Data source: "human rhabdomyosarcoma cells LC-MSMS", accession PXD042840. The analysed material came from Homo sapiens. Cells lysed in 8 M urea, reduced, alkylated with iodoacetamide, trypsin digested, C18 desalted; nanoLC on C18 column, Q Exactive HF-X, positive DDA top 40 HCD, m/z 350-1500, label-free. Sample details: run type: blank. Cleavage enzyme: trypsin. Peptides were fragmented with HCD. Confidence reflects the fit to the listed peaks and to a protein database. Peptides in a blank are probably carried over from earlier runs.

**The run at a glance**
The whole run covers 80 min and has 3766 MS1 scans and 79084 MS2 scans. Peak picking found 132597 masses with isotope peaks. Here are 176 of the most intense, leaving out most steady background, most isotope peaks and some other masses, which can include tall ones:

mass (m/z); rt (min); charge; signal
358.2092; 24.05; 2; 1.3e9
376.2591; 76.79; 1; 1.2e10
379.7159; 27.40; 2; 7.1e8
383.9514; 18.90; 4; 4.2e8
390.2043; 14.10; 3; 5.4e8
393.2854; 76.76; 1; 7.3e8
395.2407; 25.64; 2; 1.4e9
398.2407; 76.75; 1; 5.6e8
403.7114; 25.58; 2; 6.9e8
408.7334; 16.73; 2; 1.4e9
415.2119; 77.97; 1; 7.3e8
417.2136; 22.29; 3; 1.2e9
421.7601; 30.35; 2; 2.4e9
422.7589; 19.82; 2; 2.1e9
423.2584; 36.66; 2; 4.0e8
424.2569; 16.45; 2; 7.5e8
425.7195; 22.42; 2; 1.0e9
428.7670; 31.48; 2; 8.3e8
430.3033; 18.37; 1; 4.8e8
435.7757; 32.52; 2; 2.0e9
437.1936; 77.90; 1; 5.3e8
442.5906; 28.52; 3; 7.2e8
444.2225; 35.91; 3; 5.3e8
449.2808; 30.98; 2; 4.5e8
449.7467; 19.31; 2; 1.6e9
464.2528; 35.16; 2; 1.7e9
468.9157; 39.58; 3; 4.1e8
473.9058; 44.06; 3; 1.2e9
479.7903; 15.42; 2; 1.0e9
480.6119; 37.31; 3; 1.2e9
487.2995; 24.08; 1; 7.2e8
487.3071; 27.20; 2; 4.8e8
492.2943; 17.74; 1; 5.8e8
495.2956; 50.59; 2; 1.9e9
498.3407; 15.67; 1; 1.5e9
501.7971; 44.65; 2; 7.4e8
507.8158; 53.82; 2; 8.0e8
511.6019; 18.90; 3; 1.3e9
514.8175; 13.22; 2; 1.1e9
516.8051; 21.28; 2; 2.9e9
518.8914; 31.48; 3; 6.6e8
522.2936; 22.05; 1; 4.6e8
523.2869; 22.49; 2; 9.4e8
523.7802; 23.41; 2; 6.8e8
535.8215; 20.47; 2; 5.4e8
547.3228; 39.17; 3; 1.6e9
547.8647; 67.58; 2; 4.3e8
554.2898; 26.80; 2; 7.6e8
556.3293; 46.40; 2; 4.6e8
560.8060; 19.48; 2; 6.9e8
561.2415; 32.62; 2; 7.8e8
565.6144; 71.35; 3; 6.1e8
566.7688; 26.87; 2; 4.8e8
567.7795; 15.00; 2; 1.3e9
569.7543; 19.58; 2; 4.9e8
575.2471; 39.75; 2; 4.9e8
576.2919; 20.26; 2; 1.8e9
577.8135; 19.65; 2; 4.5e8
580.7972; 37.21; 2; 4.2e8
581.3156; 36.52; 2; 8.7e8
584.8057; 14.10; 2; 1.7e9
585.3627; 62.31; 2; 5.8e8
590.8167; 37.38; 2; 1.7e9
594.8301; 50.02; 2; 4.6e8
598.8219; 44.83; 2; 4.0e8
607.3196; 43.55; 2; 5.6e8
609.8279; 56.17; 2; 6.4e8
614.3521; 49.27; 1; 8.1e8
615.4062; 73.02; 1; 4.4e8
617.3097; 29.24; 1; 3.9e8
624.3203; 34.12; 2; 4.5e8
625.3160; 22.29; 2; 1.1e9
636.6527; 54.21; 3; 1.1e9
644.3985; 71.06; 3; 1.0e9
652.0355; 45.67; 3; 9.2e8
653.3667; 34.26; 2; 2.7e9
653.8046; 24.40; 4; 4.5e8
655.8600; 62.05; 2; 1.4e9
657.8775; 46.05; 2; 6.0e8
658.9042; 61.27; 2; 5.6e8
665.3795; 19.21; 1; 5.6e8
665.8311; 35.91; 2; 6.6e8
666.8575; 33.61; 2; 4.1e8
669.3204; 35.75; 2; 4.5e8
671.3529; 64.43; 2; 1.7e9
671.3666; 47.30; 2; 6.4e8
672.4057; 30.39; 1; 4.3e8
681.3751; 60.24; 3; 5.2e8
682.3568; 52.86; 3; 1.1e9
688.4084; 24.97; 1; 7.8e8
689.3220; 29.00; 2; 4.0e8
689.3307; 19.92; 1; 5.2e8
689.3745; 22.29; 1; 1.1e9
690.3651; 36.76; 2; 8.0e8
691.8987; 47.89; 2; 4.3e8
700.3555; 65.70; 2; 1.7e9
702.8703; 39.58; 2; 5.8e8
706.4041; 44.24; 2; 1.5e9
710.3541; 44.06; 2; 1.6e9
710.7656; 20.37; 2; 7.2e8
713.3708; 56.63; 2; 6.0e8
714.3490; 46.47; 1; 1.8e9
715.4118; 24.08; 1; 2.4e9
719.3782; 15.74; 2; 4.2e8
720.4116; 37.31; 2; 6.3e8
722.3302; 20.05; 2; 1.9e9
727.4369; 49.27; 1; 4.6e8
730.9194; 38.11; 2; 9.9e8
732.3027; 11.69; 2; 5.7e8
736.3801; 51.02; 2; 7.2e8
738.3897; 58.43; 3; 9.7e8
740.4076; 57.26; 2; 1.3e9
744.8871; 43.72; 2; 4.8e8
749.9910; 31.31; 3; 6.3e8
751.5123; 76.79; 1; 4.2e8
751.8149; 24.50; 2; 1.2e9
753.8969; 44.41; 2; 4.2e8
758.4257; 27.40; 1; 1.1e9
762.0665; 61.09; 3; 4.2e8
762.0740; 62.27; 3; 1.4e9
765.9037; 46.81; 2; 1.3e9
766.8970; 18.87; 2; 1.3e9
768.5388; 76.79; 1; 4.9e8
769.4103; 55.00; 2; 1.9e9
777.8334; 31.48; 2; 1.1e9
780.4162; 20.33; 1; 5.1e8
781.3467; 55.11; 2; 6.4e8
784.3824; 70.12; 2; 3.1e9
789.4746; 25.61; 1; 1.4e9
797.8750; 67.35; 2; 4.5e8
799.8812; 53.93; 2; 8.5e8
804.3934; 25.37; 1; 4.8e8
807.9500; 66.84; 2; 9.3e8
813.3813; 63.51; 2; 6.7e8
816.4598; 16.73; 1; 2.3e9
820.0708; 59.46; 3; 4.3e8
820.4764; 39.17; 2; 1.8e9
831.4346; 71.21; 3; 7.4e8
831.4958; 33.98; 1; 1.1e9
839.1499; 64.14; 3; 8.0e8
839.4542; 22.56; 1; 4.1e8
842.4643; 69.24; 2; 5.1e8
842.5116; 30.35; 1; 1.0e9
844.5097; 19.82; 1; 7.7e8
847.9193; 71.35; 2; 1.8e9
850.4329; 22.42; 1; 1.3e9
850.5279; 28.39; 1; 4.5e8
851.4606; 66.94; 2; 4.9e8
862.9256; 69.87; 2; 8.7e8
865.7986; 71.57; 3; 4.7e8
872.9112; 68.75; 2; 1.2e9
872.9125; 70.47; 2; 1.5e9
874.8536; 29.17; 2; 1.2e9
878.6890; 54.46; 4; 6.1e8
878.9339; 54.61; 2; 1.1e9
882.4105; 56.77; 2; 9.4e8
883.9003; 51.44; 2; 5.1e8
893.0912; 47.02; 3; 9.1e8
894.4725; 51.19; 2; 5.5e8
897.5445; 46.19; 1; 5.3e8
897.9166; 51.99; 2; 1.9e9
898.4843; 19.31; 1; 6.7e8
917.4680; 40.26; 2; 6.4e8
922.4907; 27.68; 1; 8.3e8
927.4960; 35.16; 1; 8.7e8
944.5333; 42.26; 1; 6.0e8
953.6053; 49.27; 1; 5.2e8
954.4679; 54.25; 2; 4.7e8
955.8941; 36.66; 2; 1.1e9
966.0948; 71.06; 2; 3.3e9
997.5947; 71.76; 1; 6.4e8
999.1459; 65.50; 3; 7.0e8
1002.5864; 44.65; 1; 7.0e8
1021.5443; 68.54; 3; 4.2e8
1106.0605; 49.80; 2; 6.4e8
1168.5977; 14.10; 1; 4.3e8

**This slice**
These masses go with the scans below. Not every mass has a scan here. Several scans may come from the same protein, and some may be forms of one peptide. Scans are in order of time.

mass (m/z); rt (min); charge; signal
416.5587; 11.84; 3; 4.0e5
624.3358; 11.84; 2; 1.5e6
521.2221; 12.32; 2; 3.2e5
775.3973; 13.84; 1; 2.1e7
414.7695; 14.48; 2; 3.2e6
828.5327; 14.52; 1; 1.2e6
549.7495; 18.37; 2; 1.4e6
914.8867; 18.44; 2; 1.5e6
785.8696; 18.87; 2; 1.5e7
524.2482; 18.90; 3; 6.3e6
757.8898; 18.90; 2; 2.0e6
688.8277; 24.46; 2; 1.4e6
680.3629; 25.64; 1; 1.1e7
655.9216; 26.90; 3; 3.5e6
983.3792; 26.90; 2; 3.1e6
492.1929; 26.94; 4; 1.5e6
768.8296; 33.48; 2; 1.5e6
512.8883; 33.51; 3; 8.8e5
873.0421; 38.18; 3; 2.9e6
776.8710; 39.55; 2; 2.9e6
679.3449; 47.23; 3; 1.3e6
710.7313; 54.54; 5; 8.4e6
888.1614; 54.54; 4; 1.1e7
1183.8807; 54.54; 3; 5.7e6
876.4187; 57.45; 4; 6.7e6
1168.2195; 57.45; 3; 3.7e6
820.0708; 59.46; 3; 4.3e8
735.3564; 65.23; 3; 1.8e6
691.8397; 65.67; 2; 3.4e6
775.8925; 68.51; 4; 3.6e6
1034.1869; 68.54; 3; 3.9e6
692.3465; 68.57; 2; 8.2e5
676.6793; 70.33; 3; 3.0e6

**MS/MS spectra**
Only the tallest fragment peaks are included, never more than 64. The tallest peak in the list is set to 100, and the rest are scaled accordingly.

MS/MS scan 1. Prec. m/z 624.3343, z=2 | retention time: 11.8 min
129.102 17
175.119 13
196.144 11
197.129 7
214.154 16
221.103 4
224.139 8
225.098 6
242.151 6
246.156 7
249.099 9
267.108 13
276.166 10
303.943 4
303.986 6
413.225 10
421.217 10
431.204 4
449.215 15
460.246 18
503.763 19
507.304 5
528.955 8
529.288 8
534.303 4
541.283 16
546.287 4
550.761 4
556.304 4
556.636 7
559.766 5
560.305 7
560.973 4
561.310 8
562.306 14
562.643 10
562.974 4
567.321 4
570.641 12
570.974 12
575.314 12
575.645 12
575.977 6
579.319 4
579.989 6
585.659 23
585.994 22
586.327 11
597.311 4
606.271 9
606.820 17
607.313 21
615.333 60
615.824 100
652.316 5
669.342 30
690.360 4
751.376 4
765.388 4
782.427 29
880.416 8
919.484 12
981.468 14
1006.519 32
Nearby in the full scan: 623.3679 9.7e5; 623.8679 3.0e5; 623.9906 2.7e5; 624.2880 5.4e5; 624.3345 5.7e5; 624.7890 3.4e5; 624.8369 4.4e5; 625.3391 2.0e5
Putative peptide: QLSHLQQHTR
Posterior probability: 99%
Protein: Zinc finger protein 362 (ZNF362, Q5T0B9) (or a close relative)
Identified fragments: 175.119 y(1), 214.154 a(2), 224.139 b(2)-H2O, 225.098 int(SH), 242.151 b(2), 276.166 y(2), 413.225 y(3), 449.215 b(4)-NH3, 460.246 y(7)++, 503.763 y(8)++, 541.283 y(4), 560.305 y(9)++, 561.310 b(5)-H2O, 579.319 b(5), 615.333 p-H2O++, 615.824 p-NH3++, 652.316 y(5)-NH3, 669.342 y(5), 690.360 b(6)-NH3, 782.427 y(6), 919.484 y(7), 1006.519 y(8)

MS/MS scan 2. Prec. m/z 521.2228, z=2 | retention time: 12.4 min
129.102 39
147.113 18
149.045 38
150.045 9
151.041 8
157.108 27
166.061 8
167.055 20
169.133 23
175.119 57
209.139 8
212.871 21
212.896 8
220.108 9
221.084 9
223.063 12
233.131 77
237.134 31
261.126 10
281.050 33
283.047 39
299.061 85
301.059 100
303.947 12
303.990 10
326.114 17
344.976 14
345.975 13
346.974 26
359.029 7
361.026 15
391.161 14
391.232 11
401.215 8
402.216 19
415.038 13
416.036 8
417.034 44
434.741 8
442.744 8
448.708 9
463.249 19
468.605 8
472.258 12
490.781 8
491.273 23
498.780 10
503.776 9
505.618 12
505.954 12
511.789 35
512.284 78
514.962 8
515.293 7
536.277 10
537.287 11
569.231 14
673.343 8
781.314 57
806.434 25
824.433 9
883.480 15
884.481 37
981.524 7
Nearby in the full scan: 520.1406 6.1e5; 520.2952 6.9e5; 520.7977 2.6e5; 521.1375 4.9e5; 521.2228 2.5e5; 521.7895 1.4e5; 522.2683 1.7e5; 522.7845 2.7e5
Putative peptide: M(+15.99)LPDKDC(+47.98)R
Posterior probability: 90%
Protein: Cofilin-1 (CFL1, P23528)
Identified fragments: 157.108 y(1)-H2O, 175.119 y(1), 233.131 a(2), 261.126 b(2), 326.114 y(2), 391.161 y(6)++, 569.231 y(4), 781.314 y(6)

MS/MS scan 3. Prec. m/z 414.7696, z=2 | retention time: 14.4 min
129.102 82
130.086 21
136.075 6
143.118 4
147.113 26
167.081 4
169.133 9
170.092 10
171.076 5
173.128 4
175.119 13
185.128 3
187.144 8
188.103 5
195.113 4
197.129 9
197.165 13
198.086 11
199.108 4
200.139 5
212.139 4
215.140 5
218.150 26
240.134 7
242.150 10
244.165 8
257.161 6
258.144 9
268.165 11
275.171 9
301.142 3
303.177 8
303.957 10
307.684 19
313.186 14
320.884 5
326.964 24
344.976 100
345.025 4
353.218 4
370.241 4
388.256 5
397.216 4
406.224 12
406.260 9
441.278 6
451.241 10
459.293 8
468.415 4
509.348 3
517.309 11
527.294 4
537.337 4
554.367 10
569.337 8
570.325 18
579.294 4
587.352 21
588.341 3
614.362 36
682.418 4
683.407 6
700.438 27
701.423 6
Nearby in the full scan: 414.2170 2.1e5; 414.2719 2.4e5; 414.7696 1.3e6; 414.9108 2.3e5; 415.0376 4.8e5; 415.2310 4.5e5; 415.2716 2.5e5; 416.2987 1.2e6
Putative peptide: KIQALQK
Posterior probability: 98%
Protein: Coiled-coil domain-containing protein 6 (CCDC6, Q16204) (or a close relative)
Identified fragments: 129.102 y(1)-H2O, 130.086 y(1)-NH3, 147.113 y(1), 212.139 b(4)-H2O++, 257.161 y(2)-H2O, 258.144 y(2)-NH3, 275.171 y(2), 313.186 int(IQA), 353.218 b(3)-NH3, 370.241 b(3), 388.256 y(3), 406.260 p-NH3++, 441.278 b(4), 459.293 y(4), 537.337 b(5)-NH3, 554.367 b(5), 570.325 y(5)-NH3, 587.352 y(5), 682.418 b(6), 683.407 y(6)-NH3, 700.438 y(6)

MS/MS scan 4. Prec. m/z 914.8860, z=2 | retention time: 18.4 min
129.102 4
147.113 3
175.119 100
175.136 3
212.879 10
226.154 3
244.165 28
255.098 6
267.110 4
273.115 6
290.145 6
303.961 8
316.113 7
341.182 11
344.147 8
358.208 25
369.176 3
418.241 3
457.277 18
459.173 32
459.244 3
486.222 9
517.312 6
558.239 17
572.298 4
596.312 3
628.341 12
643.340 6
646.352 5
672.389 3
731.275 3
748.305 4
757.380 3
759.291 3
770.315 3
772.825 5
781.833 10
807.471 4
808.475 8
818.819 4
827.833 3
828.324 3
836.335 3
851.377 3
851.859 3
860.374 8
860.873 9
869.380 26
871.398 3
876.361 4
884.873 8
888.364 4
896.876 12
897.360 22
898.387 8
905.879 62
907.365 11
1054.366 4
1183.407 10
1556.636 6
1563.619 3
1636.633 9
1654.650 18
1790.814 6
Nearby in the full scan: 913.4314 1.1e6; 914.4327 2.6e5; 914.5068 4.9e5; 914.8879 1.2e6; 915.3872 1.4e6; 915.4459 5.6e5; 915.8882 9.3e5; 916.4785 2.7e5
Putative peptide: unknown

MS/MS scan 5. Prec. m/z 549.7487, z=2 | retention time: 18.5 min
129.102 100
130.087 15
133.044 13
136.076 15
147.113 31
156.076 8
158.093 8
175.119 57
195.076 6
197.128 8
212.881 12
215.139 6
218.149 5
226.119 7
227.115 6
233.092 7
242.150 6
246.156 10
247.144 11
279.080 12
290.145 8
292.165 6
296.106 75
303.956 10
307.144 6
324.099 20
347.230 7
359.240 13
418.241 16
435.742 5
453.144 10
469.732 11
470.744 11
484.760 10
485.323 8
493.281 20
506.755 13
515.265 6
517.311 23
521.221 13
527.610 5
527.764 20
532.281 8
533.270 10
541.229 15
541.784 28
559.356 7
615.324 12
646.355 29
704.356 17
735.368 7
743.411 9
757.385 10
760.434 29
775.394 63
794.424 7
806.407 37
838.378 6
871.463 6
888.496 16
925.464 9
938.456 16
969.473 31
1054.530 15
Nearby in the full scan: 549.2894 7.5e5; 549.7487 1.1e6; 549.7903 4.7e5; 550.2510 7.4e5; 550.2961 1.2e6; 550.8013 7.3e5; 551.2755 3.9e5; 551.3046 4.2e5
Putative peptide: C(+57.02)YEEVKDR
Posterior probability: 99%
Protein: Cofilin-1 (CFL1, P23528)
Identified fragments: 133.044 a(1), 136.076 imm Y, 158.093 y(1)-NH3, 175.119 y(1), 290.145 y(2), 296.106 a(2), 324.099 b(2), 418.241 y(3), 453.144 b(3), 469.732 y(7)++, 517.311 y(4), 521.221 int(YEEV), 646.355 y(5), 757.385 y(6)-H2O, 775.394 y(6), 938.456 y(7)

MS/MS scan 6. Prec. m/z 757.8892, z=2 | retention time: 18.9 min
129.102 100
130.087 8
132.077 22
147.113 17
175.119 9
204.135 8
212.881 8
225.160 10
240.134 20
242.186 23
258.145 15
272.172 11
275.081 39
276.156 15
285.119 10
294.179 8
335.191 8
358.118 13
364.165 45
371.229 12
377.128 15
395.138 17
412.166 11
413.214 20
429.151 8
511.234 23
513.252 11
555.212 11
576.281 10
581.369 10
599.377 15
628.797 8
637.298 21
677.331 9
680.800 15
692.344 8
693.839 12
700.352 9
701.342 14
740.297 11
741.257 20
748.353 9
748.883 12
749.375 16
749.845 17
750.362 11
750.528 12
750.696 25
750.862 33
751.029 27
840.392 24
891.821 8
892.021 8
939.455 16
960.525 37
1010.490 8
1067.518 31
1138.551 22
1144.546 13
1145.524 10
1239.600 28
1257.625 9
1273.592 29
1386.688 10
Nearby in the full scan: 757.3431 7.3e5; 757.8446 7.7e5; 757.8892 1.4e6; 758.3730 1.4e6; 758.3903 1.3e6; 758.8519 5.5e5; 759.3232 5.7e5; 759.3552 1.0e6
Putative peptide: unassigned

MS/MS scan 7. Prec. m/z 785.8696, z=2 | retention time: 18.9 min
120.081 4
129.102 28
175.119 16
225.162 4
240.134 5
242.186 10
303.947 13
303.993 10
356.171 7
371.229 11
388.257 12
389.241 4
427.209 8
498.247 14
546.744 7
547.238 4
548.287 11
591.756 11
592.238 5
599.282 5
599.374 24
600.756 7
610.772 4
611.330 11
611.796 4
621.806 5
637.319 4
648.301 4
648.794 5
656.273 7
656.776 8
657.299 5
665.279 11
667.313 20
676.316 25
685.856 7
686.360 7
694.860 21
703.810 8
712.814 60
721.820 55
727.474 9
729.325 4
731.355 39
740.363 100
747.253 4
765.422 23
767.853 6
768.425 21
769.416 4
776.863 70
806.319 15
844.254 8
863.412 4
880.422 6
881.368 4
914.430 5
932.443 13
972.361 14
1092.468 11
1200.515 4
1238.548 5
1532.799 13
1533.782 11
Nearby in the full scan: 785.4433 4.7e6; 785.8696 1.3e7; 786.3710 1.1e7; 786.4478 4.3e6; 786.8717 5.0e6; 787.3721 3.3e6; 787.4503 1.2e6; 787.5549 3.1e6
Putative peptide: LKEC(+57.02)C(+57.02)DKPLLEK + a calcium ion in place of two protons (+37.947 Da) (site open)
Posterior probability: 90%
Protein: Albumin (ALB, P02769, Bos taurus), a common contaminant
Identified fragments: 129.102 y(1)-H2O, 225.162 b(2)-NH3, 242.186 b(2), 371.229 b(3), 389.241 y(3), 591.756 b(9)++, 592.238 y(9)-NH3++, 599.374 y(5), 600.756 y(9)++, 648.301 b(10)++, 656.273 y(10)-H2O++, 656.776 y(10)-NH3++, 665.279 y(10)++, 703.810 b(11)-H2O++, 712.814 b(11)++, 727.474 y(6), 729.325 y(11)++, 776.863 p-H2O++, 844.254 b(6), 863.412 y(7)-NH3, 972.361 b(7), 1200.515 y(9)

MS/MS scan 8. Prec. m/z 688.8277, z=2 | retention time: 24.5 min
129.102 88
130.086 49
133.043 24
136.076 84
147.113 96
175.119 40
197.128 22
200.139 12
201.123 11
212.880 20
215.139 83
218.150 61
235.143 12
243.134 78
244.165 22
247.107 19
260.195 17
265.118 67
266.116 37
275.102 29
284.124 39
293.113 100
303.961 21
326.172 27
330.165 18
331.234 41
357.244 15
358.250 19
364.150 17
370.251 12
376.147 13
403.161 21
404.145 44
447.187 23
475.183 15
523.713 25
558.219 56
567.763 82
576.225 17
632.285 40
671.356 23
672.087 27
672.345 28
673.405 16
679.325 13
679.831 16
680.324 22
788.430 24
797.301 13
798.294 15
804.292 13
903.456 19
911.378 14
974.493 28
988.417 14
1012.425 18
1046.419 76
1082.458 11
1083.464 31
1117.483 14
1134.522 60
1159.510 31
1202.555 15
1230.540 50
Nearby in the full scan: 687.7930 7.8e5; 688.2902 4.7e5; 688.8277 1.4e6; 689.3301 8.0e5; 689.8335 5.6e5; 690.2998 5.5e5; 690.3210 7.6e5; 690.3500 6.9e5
Putative peptide: LEC(+57.02)ADDRADLAK
Posterior probability: 99%
Protein: Albumin (ALB, P02769, Bos taurus), a common contaminant
Identified fragments: 129.102 y(1)-H2O, 130.086 y(1)-NH3, 133.043 imm C(cam), 147.113 y(1), 200.139 y(2)-H2O, 201.123 y(2)-NH3, 215.139 a(2), 218.150 y(2), 243.134 b(2), 331.234 y(3), 403.161 b(3), 523.713 b(9)++, 567.763 y(10)++, 632.285 y(11)++, 673.405 y(6), 788.430 y(7), 903.456 y(8), 974.493 y(9), 1046.419 b(9), 1134.522 y(10), 1159.510 b(10), 1230.540 b(11)

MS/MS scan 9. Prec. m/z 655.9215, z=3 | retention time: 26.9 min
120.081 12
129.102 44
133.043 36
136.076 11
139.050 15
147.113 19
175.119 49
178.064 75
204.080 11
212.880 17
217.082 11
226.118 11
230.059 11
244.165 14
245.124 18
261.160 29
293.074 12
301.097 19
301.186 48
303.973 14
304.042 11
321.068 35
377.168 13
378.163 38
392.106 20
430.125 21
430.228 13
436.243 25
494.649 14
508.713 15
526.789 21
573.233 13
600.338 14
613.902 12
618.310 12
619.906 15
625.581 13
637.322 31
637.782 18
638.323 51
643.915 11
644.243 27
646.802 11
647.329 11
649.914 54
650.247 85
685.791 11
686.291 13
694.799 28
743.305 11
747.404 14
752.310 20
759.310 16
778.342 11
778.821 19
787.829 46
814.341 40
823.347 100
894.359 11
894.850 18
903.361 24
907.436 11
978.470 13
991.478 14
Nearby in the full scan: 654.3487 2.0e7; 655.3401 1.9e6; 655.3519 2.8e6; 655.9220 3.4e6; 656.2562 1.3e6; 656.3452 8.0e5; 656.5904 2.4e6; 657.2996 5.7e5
Putative peptide: C(+57.02)C(+57.02)AADDKEAC(+57.02)FAVEGPK, carrying a calcium ion in place of two protons (+37.947 Da) at an undetermined site
Posterior probability: 90%
Protein: Albumin (ALB, P02769, Bos taurus), a common contaminant
Identified fragments: 120.081 imm F, 129.102 y(1)-H2O, 133.043 a(1), 147.113 y(1), 244.165 y(2), 293.074 a(2), 301.186 y(3), 321.068 b(2), 392.106 b(3), 430.125 b(7)++, 430.228 y(4), 494.649 b(8)++, 600.338 y(6), 618.310 y(11)++, 649.914 p-H2O+++, 650.247 p-NH3+++, 685.791 y(12)-H2O++, 686.291 y(12)-NH3++, 694.799 y(12)++, 743.305 y(13)-H2O++, 747.404 y(7), 752.310 y(13)++, 778.821 y(14)-H2O++, 787.829 y(14)++, 814.341 y(15)-H2O++, 823.347 y(15)++, 894.359 y(16)-H2O++, 894.850 y(16)-NH3++, 903.361 y(16)++, 907.436 y(8), 978.470 y(9)

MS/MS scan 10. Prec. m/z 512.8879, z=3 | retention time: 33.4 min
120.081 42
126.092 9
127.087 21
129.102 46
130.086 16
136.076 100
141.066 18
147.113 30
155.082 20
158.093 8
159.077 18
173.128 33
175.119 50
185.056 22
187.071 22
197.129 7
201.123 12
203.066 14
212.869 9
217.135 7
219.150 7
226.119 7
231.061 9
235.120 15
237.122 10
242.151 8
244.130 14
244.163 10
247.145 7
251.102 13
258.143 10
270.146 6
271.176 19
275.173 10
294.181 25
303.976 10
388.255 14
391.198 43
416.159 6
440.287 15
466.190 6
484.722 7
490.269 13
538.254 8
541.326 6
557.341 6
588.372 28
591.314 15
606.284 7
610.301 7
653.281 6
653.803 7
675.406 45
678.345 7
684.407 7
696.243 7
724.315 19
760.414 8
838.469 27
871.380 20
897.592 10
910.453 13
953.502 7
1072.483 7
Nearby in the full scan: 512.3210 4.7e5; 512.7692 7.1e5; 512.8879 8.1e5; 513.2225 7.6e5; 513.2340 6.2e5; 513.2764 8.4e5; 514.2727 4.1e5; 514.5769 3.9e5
Putative peptide: DDPHAC(+57.02)YSTVFD(-18.01)K
Posterior probability: 90%
Protein: Albumin (ALB, P02769, Bos taurus), a common contaminant
Identified fragments: 120.081 imm F, 129.102 y(1)-H2O, 130.086 y(1)-NH3, 136.076 imm Y, 147.113 y(1), 203.066 a(2), 226.119 y(2)-H2O, 231.061 b(2), 237.122 y(4)-NH3++, 244.130 y(2), 391.198 y(3), 466.190 int(PHAC(+57.02)), 490.269 y(4), 591.314 y(5), 653.803 y(11)++, 678.345 y(6), 696.243 b(6), 1072.483 y(9)

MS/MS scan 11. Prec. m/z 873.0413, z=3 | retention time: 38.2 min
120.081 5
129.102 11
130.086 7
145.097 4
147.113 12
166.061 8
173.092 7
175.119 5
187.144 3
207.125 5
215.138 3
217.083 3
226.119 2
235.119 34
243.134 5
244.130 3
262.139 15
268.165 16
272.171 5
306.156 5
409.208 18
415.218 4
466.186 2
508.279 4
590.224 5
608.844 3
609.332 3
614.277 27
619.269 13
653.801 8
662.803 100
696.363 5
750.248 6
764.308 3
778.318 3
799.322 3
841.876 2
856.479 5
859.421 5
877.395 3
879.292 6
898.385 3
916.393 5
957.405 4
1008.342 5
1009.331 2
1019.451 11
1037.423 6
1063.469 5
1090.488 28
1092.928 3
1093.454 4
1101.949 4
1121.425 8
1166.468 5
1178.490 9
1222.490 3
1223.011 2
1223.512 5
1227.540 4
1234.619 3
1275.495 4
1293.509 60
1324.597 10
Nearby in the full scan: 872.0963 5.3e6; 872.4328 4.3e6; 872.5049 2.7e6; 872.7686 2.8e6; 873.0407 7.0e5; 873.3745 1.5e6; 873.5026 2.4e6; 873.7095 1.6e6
Putative peptide: ATLEEC(+57.02)C(+57.02)AKDDPHAC(+57.02)YSTVFDK
Posterior probability: 99%
Protein: Albumin (ALB, P02769, Bos taurus), a common contaminant
Identified fragments: 120.081 imm F, 129.102 y(1)-H2O, 130.086 y(1)-NH3, 145.097 a(2), 147.113 y(1), 173.092 b(2), 187.144 int(TL-CO), 207.125 int(PH-CO), 215.138 int(TL), 235.119 int(PH), 243.134 int(LE), 244.130 y(2)-H2O, 262.139 y(2), 268.165 b(3)-H2O, 306.156 int(PHA), 409.208 y(3), 415.218 b(4), 466.186 int(PHAC(+57.02)), 508.279 y(4), 614.277 y(10)++, 653.801 y(11)-H2O++, 662.803 y(11)++, 696.363 y(6), 764.308 b(13)++, 841.876 y(14)++, 859.421 y(7), 877.395 y(15)++, 957.405 y(16)++, 1019.451 y(8), 1037.423 y(17)++, 1090.488 y(9), 1101.949 y(18)++, 1166.468 y(19)++, 1178.490 b(10), 1223.011 y(20)++, 1223.512 y(20)++ M+1, 1227.540 y(10), 1275.495 b(11)-H2O, 1293.509 b(11), 1324.597 y(11)

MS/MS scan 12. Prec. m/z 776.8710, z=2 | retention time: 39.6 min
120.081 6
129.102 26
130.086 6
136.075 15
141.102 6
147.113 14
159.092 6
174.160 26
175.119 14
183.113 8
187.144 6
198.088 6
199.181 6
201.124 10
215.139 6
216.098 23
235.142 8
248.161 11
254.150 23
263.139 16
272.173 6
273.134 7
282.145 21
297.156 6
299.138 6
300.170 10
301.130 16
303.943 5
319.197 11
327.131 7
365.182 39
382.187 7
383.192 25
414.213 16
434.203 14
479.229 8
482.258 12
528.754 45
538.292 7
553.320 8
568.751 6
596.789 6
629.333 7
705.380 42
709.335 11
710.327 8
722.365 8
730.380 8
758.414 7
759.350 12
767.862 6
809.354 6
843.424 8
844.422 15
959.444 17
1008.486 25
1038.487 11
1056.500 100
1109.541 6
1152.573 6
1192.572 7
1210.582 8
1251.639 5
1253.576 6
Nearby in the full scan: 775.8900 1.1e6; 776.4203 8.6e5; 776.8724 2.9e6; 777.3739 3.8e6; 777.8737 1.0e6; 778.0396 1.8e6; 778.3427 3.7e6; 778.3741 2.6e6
Putative peptide: LWNMPENN(+0.98)GLHAR
Posterior probability: 50%
Protein: Lariat debranching enzyme (DBR1, Q9UK59), if the peptide is right
Identified fragments: 159.092 imm W, 175.119 y(1), 272.173 a(2), 300.170 b(2), 414.213 b(3), 553.320 y(5), 767.862 p-H2O++, 1008.486 y(9), 1253.576 y(11)

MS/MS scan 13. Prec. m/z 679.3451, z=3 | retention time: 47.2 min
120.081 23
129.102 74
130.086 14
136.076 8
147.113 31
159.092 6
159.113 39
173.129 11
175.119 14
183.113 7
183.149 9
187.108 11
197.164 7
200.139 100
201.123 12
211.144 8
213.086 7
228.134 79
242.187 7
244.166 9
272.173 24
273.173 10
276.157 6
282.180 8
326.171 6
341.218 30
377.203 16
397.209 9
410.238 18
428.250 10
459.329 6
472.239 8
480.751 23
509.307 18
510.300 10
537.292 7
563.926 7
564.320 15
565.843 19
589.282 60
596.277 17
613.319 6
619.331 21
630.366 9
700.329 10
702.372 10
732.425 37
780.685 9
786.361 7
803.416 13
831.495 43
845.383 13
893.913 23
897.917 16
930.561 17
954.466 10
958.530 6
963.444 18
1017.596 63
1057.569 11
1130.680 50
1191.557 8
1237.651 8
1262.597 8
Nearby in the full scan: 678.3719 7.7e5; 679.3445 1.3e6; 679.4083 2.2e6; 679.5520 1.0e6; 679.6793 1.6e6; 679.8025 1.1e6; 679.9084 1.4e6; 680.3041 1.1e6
Putative peptide: KLFTFHADIC(+57.02)TLPDTEK
Posterior probability: 99%
Protein: Albumin (ALB, P02769, Bos taurus), a common contaminant
Identified fragments: 120.081 imm F, 129.102 y(1)-H2O, 130.086 y(1)-NH3, 147.113 y(1), 242.187 b(2), 276.157 y(2), 326.171 int(LPD), 377.203 y(3), 472.239 b(8)-NH3++, 480.751 b(8)++, 537.292 b(9)++, 589.282 y(5), 596.277 y(10)++, 700.329 y(12)++, 702.372 y(6), 803.416 y(7), 897.917 y(15)++, 954.466 y(16)++, 963.444 y(8), 1191.557 y(10), 1262.597 y(11)

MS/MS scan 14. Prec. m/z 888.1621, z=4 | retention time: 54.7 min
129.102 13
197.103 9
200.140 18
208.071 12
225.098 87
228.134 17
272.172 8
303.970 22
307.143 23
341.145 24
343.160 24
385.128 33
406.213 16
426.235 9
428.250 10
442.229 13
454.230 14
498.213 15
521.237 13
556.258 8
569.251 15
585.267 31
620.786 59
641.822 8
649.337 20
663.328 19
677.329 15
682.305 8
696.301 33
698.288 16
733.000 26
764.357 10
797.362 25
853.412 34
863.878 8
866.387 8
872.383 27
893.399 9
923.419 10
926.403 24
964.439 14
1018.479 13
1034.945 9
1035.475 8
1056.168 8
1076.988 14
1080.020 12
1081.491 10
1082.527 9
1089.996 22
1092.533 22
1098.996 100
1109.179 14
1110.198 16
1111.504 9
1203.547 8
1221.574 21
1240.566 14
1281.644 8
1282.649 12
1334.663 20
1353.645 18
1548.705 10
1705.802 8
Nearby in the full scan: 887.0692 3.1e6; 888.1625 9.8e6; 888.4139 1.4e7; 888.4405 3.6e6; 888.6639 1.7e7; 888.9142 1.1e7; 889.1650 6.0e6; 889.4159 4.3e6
Putative peptide: SHC(+57.02)IAEVEKDAIPENLPPLTADFAEDKDVC(+57.02)K with a calcium ion in place of two protons (+37.947 Da) (unlocalised)
Posterior probability: 90%
Protein: Albumin (ALB, P02769, Bos taurus), a common contaminant
Identified fragments: 129.102 y(1)-H2O, 197.103 a(2), 200.140 int(NL-CO), 225.098 b(2), 228.134 int(NL), 307.143 y(2), 385.128 b(3), 406.213 y(3), 428.250 int(KDAI), 498.213 b(4), 521.237 y(4), 556.258 y(9)++, 569.251 b(5), 585.267 b(10)++, 620.786 b(11)++, 649.337 y(5), 677.329 b(12)++, 698.288 b(6), 733.000 y(19)+++, 764.357 y(6), 797.362 b(7), 853.412 y(15)++, 893.399 y(7), 926.403 b(8), 964.439 y(8), 1089.996 y(19)-H2O++, 1098.996 y(19)++, 1109.179 y(29)+++, 1111.504 y(9), 1240.566 b(11), 1353.645 b(12), 1705.802 y(15)

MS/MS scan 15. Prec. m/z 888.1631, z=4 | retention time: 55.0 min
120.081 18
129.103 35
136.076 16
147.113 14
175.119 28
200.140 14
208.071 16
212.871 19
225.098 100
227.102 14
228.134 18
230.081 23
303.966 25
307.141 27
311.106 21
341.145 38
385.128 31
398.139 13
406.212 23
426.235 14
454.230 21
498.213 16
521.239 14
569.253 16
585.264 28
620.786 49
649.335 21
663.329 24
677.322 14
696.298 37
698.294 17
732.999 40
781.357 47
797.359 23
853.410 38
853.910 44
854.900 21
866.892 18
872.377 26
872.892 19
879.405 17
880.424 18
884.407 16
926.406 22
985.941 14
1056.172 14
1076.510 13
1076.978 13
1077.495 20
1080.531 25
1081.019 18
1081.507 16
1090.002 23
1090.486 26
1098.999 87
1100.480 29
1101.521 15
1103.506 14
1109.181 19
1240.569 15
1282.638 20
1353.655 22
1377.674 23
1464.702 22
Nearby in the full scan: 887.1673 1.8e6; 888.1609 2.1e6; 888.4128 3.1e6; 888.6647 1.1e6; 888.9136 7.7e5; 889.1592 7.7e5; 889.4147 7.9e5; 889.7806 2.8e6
The same precursor as scan 14 and at about the same time. A modification may sit on another residue here, which would move the fragments between the two sites. The peaks in common include that scan's y(2), y(3), y(4), y(5), y(15)++, y(19)++, y(19)+++ and y(29)+++.
Putative peptide: SHC(+57.02)IAEVEKDAIPENLPPLTADFAEDKDVC(+57.02)K with a potassium ion in place of a proton (+37.956 Da); the site is not settled
Posterior probability: 90%
Protein: Albumin (ALB, P02769, Bos taurus), a common contaminant
Identified fragments: 120.081 imm F, 129.103 y(1)-H2O, 147.113 y(1), 200.140 int(NL-CO), 225.098 b(2), 228.134 int(NL), 307.141 y(2), 385.128 b(3), 406.212 y(3), 498.213 b(4), 521.239 y(4), 569.253 b(5), 585.264 b(10)++, 620.786 b(11)++, 649.335 y(5), 677.322 b(12)++, 698.294 b(6), 732.999 y(19)+++, 797.359 b(7), 853.410 y(15)++, 853.910 y(15)++ M+1, 926.406 b(8), 1076.510 b(19)++, 1090.002 y(19)-H2O++, 1090.486 y(19)-NH3++, 1098.999 y(19)++, 1109.181 y(29)+++, 1240.569 b(11), 1353.655 b(12)

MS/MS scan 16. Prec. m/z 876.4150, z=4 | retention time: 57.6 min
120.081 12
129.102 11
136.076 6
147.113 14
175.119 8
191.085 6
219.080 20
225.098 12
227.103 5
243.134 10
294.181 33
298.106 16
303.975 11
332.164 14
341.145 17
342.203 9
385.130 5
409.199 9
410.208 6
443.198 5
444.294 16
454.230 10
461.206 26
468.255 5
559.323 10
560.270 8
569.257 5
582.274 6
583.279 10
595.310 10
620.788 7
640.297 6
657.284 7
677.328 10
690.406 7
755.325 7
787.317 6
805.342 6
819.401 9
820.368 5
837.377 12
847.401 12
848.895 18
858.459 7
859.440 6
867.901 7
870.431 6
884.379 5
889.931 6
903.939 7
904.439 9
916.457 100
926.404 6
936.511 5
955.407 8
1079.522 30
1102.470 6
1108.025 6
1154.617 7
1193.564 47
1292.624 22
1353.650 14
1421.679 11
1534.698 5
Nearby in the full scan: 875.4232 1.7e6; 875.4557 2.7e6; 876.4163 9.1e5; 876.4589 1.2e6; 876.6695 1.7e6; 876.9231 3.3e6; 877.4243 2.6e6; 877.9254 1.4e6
Compared with scan 14, the neutral mass is about 46.99 Da lighter. Shared peaks include scan 14's b(2), b(3), b(5), b(8), b(11)++, b(12) and b(12)++.
Putative peptide: SHC(+57.02)IAEVEKDAIPENLPPLTADFAEDKDVC(+47.98)K
Posterior probability: 90%
Protein: Albumin (ALB, P02769, Bos taurus), a common contaminant
Identified fragments: 120.081 imm F, 129.102 y(1)-H2O, 147.113 y(1), 225.098 b(2), 298.106 y(2), 341.145 int(PEN), 385.130 b(3), 454.230 int(IPEN), 569.257 b(5), 595.310 int(PPLTAD), 620.788 b(11)++, 640.297 y(5), 677.328 b(12)++, 755.325 y(6), 847.401 b(15)++, 848.895 y(15)++, 884.379 y(7), 903.939 b(16)++, 904.439 b(16)++ M+1, 926.404 b(8), 955.407 y(8), 1102.470 y(9), 1353.650 b(12)

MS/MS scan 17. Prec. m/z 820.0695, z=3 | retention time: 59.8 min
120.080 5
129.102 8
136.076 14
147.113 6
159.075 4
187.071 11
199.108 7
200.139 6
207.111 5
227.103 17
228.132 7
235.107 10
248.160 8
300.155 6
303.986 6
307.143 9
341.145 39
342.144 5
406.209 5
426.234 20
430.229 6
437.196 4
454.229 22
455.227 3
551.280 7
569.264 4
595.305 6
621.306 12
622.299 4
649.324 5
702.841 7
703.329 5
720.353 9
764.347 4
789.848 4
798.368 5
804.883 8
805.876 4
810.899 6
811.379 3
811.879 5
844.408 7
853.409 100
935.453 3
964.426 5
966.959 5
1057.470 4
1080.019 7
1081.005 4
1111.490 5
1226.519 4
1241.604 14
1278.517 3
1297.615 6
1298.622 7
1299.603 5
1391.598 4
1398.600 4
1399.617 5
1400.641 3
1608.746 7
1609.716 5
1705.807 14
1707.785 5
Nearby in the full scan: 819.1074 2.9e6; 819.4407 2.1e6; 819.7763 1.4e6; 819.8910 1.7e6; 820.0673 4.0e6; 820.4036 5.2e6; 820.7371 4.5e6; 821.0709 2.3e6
Against scan 14, this peptide measures about 1091.43 Da lighter. Shared peaks include scan 14's y(2), y(3), y(5), y(6), y(8), y(9), y(15) and y(15)++.
Putative peptide: DAIPENLPPLTADFAEDKDVC(+57.02)K
Posterior probability: 99%
Protein: Albumin (ALB, P02769, Bos taurus), a common contaminant
Identified fragments: 120.080 imm F, 129.102 y(1)-H2O, 147.113 y(1), 159.075 a(2), 187.071 b(2), 300.155 b(3), 307.143 y(2), 341.145 int(PEN), 406.209 y(3), 454.229 int(IPEN), 551.280 int(PENLP), 595.305 int(PPLTAD), 649.324 y(5), 764.347 y(6), 804.883 y(14)++, 844.408 y(15)-H2O++, 853.409 y(15)++, 964.426 y(8), 966.959 y(17)++, 1080.019 y(19)++, 1111.490 y(9), 1226.519 y(10), 1398.600 y(12), 1608.746 y(14), 1705.807 y(15)

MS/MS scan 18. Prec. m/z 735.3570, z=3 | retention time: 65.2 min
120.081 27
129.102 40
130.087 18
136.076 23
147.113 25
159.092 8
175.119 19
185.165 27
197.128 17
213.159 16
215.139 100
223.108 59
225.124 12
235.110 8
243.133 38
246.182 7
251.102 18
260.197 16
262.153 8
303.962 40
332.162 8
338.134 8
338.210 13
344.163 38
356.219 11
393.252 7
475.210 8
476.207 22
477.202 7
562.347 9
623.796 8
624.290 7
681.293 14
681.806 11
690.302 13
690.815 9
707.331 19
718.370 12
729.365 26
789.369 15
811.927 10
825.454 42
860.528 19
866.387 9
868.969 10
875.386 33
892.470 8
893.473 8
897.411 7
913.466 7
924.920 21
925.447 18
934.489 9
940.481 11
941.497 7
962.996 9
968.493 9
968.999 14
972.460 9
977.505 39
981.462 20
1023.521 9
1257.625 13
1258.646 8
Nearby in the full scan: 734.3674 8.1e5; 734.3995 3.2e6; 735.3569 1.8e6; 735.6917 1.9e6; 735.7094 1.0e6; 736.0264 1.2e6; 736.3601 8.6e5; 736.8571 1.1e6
Putative peptide: EILVGDVGQTVDDPYATFVK with a potassium ion in place of a proton (+37.956 Da); the site is not settled
Posterior probability: 40%
Protein: Cofilin-1 (CFL1, P23528), if the peptide is right
Identified fragments: 120.081 imm F, 129.102 y(1)-H2O, 130.087 y(1)-NH3, 136.076 imm Y, 147.113 y(1), 185.165 int(LV-CO), 197.128 y(3)++, 213.159 int(LV), 215.139 a(2), 225.124 b(2)-H2O, 235.110 int(YA), 243.133 b(2), 246.182 y(2), 332.162 int(PYA), 338.210 b(3)-H2O, 356.219 b(3), 393.252 y(3), 729.365 p-H2O+++, 789.369 y(14)++, 825.454 y(7), 866.387 y(16)-H2O++, 875.386 y(16)++, 893.473 b(9)-H2O, 924.920 y(17)++, 940.481 y(8), 972.460 y(18)-H2O++, 981.462 y(18)++

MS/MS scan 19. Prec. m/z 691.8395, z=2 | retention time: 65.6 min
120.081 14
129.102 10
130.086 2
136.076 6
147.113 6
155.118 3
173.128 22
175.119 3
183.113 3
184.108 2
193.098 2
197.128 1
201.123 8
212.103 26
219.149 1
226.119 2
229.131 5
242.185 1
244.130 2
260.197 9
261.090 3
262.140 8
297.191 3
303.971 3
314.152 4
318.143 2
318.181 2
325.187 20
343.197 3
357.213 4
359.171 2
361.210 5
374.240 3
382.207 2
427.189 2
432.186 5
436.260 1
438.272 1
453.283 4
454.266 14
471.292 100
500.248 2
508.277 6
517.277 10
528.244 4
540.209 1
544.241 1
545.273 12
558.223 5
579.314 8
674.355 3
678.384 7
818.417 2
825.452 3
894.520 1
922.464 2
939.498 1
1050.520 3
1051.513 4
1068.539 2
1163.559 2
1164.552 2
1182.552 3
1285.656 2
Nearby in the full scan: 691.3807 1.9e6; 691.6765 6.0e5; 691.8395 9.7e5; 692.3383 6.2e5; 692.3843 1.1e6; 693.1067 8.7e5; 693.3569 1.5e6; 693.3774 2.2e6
Putative peptide: not identified

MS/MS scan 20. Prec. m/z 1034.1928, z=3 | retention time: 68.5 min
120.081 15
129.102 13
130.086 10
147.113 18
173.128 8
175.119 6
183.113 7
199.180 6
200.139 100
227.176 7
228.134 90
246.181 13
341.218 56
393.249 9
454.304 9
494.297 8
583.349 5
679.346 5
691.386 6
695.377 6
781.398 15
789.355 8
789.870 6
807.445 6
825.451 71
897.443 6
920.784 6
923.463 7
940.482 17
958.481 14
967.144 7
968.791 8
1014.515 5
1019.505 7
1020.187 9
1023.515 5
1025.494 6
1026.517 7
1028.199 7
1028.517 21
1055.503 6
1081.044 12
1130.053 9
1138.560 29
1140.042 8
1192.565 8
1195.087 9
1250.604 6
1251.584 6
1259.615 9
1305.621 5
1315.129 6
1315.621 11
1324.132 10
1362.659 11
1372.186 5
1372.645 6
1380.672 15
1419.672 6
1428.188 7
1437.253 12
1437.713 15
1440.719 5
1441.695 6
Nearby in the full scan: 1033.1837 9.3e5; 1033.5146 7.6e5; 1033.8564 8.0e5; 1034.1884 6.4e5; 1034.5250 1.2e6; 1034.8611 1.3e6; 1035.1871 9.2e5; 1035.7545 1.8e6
Putative peptide: NIILEEGKEILVGDVGQTVDDPYATFVK with a potassium ion in place of a proton (+37.956 Da); the site is not settled
Posterior probability: 90%
Protein: Cofilin-1 (CFL1, P23528)
Identified fragments: 120.081 imm F, 129.102 y(1)-H2O, 130.086 y(1)-NH3, 147.113 y(1), 199.180 int(II-CO), 200.139 a(2), 227.176 int(II), 228.134 b(2), 246.181 y(2), 341.218 b(3), 393.249 y(3), 454.304 b(4), 494.297 y(4), 583.349 b(5), 679.346 int(PYATFV), 781.398 b(14)++, 807.445 y(7)-H2O, 825.451 y(7), 920.784 y(25)+++, 923.463 b(17)++, 940.482 y(8), 958.481 y(26)+++, 1014.515 b(19)-H2O++, 1028.517 p-NH3+++, 1055.503 y(9), 1081.044 b(20)++, 1130.053 b(21)-NH3++, 1138.560 b(21)++, 1195.087 y(22)++, 1250.604 y(23)-H2O++, 1259.615 y(23)++, 1315.129 y(24)-H2O++, 1315.621 y(24)-NH3++, 1324.132 y(24)++, 1380.672 y(25)++, 1419.672 b(26)-NH3++, 1428.188 b(26)++

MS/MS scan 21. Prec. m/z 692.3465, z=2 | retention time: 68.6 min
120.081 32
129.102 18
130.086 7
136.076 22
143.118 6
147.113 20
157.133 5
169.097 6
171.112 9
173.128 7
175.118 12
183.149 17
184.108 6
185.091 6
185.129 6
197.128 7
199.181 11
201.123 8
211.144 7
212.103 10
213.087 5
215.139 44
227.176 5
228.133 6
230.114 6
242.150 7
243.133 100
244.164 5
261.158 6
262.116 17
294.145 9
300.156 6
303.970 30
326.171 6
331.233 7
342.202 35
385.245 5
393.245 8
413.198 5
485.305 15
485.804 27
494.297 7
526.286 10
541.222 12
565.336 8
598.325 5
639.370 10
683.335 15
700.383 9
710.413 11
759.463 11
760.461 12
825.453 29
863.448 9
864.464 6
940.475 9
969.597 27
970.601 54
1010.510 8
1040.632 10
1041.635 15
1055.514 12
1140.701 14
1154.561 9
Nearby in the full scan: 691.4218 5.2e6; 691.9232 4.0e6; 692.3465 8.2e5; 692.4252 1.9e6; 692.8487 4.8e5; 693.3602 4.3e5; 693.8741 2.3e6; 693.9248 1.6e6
Relative to scan 20, this peptide measures about 1716.88 Da lighter. Shared peaks include scan 20's y(1), y(3), y(4), y(7), y(8) and y(9).
Putative peptide: QTVDDPYATFVK
Posterior probability: 99%
Protein: Cofilin-1 (CFL1, P23528)
Identified fragments: 120.081 imm F, 129.102 y(1)-H2O, 130.086 y(1)-NH3, 136.076 imm Y, 147.113 y(1), 212.103 b(2)-H2O, 213.087 b(2)-NH3, 230.114 b(2), 393.245 y(3), 494.297 y(4), 541.222 b(5)-H2O, 565.336 y(5), 683.335 p-H2O++, 825.453 y(7), 940.475 y(8), 1055.514 y(9), 1154.561 y(10)

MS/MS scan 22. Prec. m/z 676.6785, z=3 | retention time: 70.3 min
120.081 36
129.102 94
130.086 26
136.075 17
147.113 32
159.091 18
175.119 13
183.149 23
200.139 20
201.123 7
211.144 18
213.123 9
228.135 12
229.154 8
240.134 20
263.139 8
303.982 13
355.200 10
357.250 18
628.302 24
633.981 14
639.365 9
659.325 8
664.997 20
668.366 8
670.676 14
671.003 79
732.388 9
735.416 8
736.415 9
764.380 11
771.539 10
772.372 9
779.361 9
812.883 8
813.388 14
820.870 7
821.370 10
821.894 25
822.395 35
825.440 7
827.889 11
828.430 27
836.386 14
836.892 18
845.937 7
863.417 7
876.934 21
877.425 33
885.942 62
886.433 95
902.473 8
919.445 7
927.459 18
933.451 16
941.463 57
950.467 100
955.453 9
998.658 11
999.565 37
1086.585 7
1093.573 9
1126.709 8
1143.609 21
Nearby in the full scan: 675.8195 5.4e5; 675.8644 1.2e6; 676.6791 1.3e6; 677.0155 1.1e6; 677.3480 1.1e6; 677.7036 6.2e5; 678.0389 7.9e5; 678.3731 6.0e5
Putative peptide: unknown

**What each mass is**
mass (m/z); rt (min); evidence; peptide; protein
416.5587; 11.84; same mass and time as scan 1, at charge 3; QLSHLQQHTR; ZNF362 (or a close relative)
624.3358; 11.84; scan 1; QLSHLQQHTR; ZNF362 (or a close relative)
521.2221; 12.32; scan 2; M(+15.99)LPDKDC(+47.98)R; CFL1
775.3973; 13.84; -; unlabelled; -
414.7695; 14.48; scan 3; KIQALQK; CCDC6 (or a close relative)
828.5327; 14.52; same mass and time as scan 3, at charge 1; KIQALQK; CCDC6 (or a close relative)
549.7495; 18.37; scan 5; C(+57.02)YEEVKDR; CFL1
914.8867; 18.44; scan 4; unlabelled; -
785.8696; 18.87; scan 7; LKEC(+57.02)C(+57.02)DKPLLEK with a calcium ion in place of two protons (+37.947 Da) (unlocalised); ALB of Bos taurus, a contaminant
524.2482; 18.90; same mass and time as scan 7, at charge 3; LKEC(+57.02)C(+57.02)DKPLLEK with a calcium ion in place of two protons (+37.947 Da); the site is not settled; ALB of Bos taurus, a contaminant
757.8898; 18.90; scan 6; unlabelled; -
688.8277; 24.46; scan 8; LEC(+57.02)ADDRADLAK; ALB of Bos taurus, a contaminant
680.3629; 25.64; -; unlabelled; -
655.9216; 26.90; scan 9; C(+57.02)C(+57.02)AADDKEAC(+57.02)FAVEGPK plus a calcium ion in place of two protons (+37.947 Da), site not determined; ALB of Bos taurus, a contaminant
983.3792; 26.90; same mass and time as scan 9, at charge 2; C(+57.02)C(+57.02)AADDKEAC(+57.02)FAVEGPK with a calcium ion in place of two protons (+37.947 Da) (unlocalised); ALB of Bos taurus, a contaminant
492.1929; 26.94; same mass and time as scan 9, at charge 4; C(+57.02)C(+57.02)AADDKEAC(+57.02)FAVEGPK with a calcium ion in place of two protons (+37.947 Da) (unlocalised); ALB of Bos taurus, a contaminant
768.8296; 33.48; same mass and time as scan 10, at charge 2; DDPHAC(+57.02)YSTVFD(-18.01)K; ALB of Bos taurus, a contaminant
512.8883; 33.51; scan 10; DDPHAC(+57.02)YSTVFD(-18.01)K; ALB of Bos taurus, a contaminant
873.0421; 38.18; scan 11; ATLEEC(+57.02)C(+57.02)AKDDPHAC(+57.02)YSTVFDK; ALB of Bos taurus, a contaminant
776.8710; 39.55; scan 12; LWNMPENN(+0.98)GLHAR (only a guess); DBR1, if the peptide is right
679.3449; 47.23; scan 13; KLFTFHADIC(+57.02)TLPDTEK; ALB of Bos taurus, a contaminant
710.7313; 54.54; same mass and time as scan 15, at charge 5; SHC(+57.02)IAEVEKDAIPENLPPLTADFAEDKDVC(+57.02)K with a potassium ion in place of a proton (+37.956 Da); the site is not settled; ALB of Bos taurus, a contaminant
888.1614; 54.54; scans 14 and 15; SHC(+57.02)IAEVEKDAIPENLPPLTADFAEDKDVC(+57.02)K with a calcium ion in place of two protons (+37.947 Da); the site is not settled; ALB of Bos taurus, a contaminant
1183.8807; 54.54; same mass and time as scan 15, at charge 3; SHC(+57.02)IAEVEKDAIPENLPPLTADFAEDKDVC(+57.02)K with a potassium ion in place of a proton (+37.956 Da) (unlocalised); ALB of Bos taurus, a contaminant
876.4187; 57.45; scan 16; SHC(+57.02)IAEVEKDAIPENLPPLTADFAEDKDVC(+47.98)K; ALB of Bos taurus, a contaminant
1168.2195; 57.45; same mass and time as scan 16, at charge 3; SHC(+57.02)IAEVEKDAIPENLPPLTADFAEDKDVC(+47.98)K; ALB of Bos taurus, a contaminant
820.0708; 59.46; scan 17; DAIPENLPPLTADFAEDKDVC(+57.02)K; ALB of Bos taurus, a contaminant
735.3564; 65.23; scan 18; EILVGDVGQTVDDPYATFVK with a potassium ion in place of a proton (+37.956 Da); the site is not settled (only a guess); CFL1, if the peptide is right
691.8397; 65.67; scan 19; unlabelled; -
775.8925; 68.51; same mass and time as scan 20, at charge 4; NIILEEGKEILVGDVGQTVDDPYATFVK + a potassium ion in place of a proton (+37.956 Da) (site open); CFL1
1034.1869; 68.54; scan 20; NIILEEGKEILVGDVGQTVDDPYATFVK plus a potassium ion in place of a proton (+37.956 Da), site not determined; CFL1
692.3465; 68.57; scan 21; QTVDDPYATFVK; CFL1
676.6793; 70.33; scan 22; unlabelled; -

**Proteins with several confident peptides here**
- Scans 2, 5, 20 and 21: 4 peptides of Cofilin-1 (CFL1, P23528). These scans cover residues 46-81 and 139-146 of its 166 residues. Scan 18 may belong here too.
- Scans 7, 8, 9, 10, 11, 13, 14, 15, 16 and 17: 8 peptides of Albumin (ALB, P02769, Bos taurus), a common contaminant. These scans cover residues 274-285, 298-340, 378-399, 528-544 and 581-597 of its 607 residues.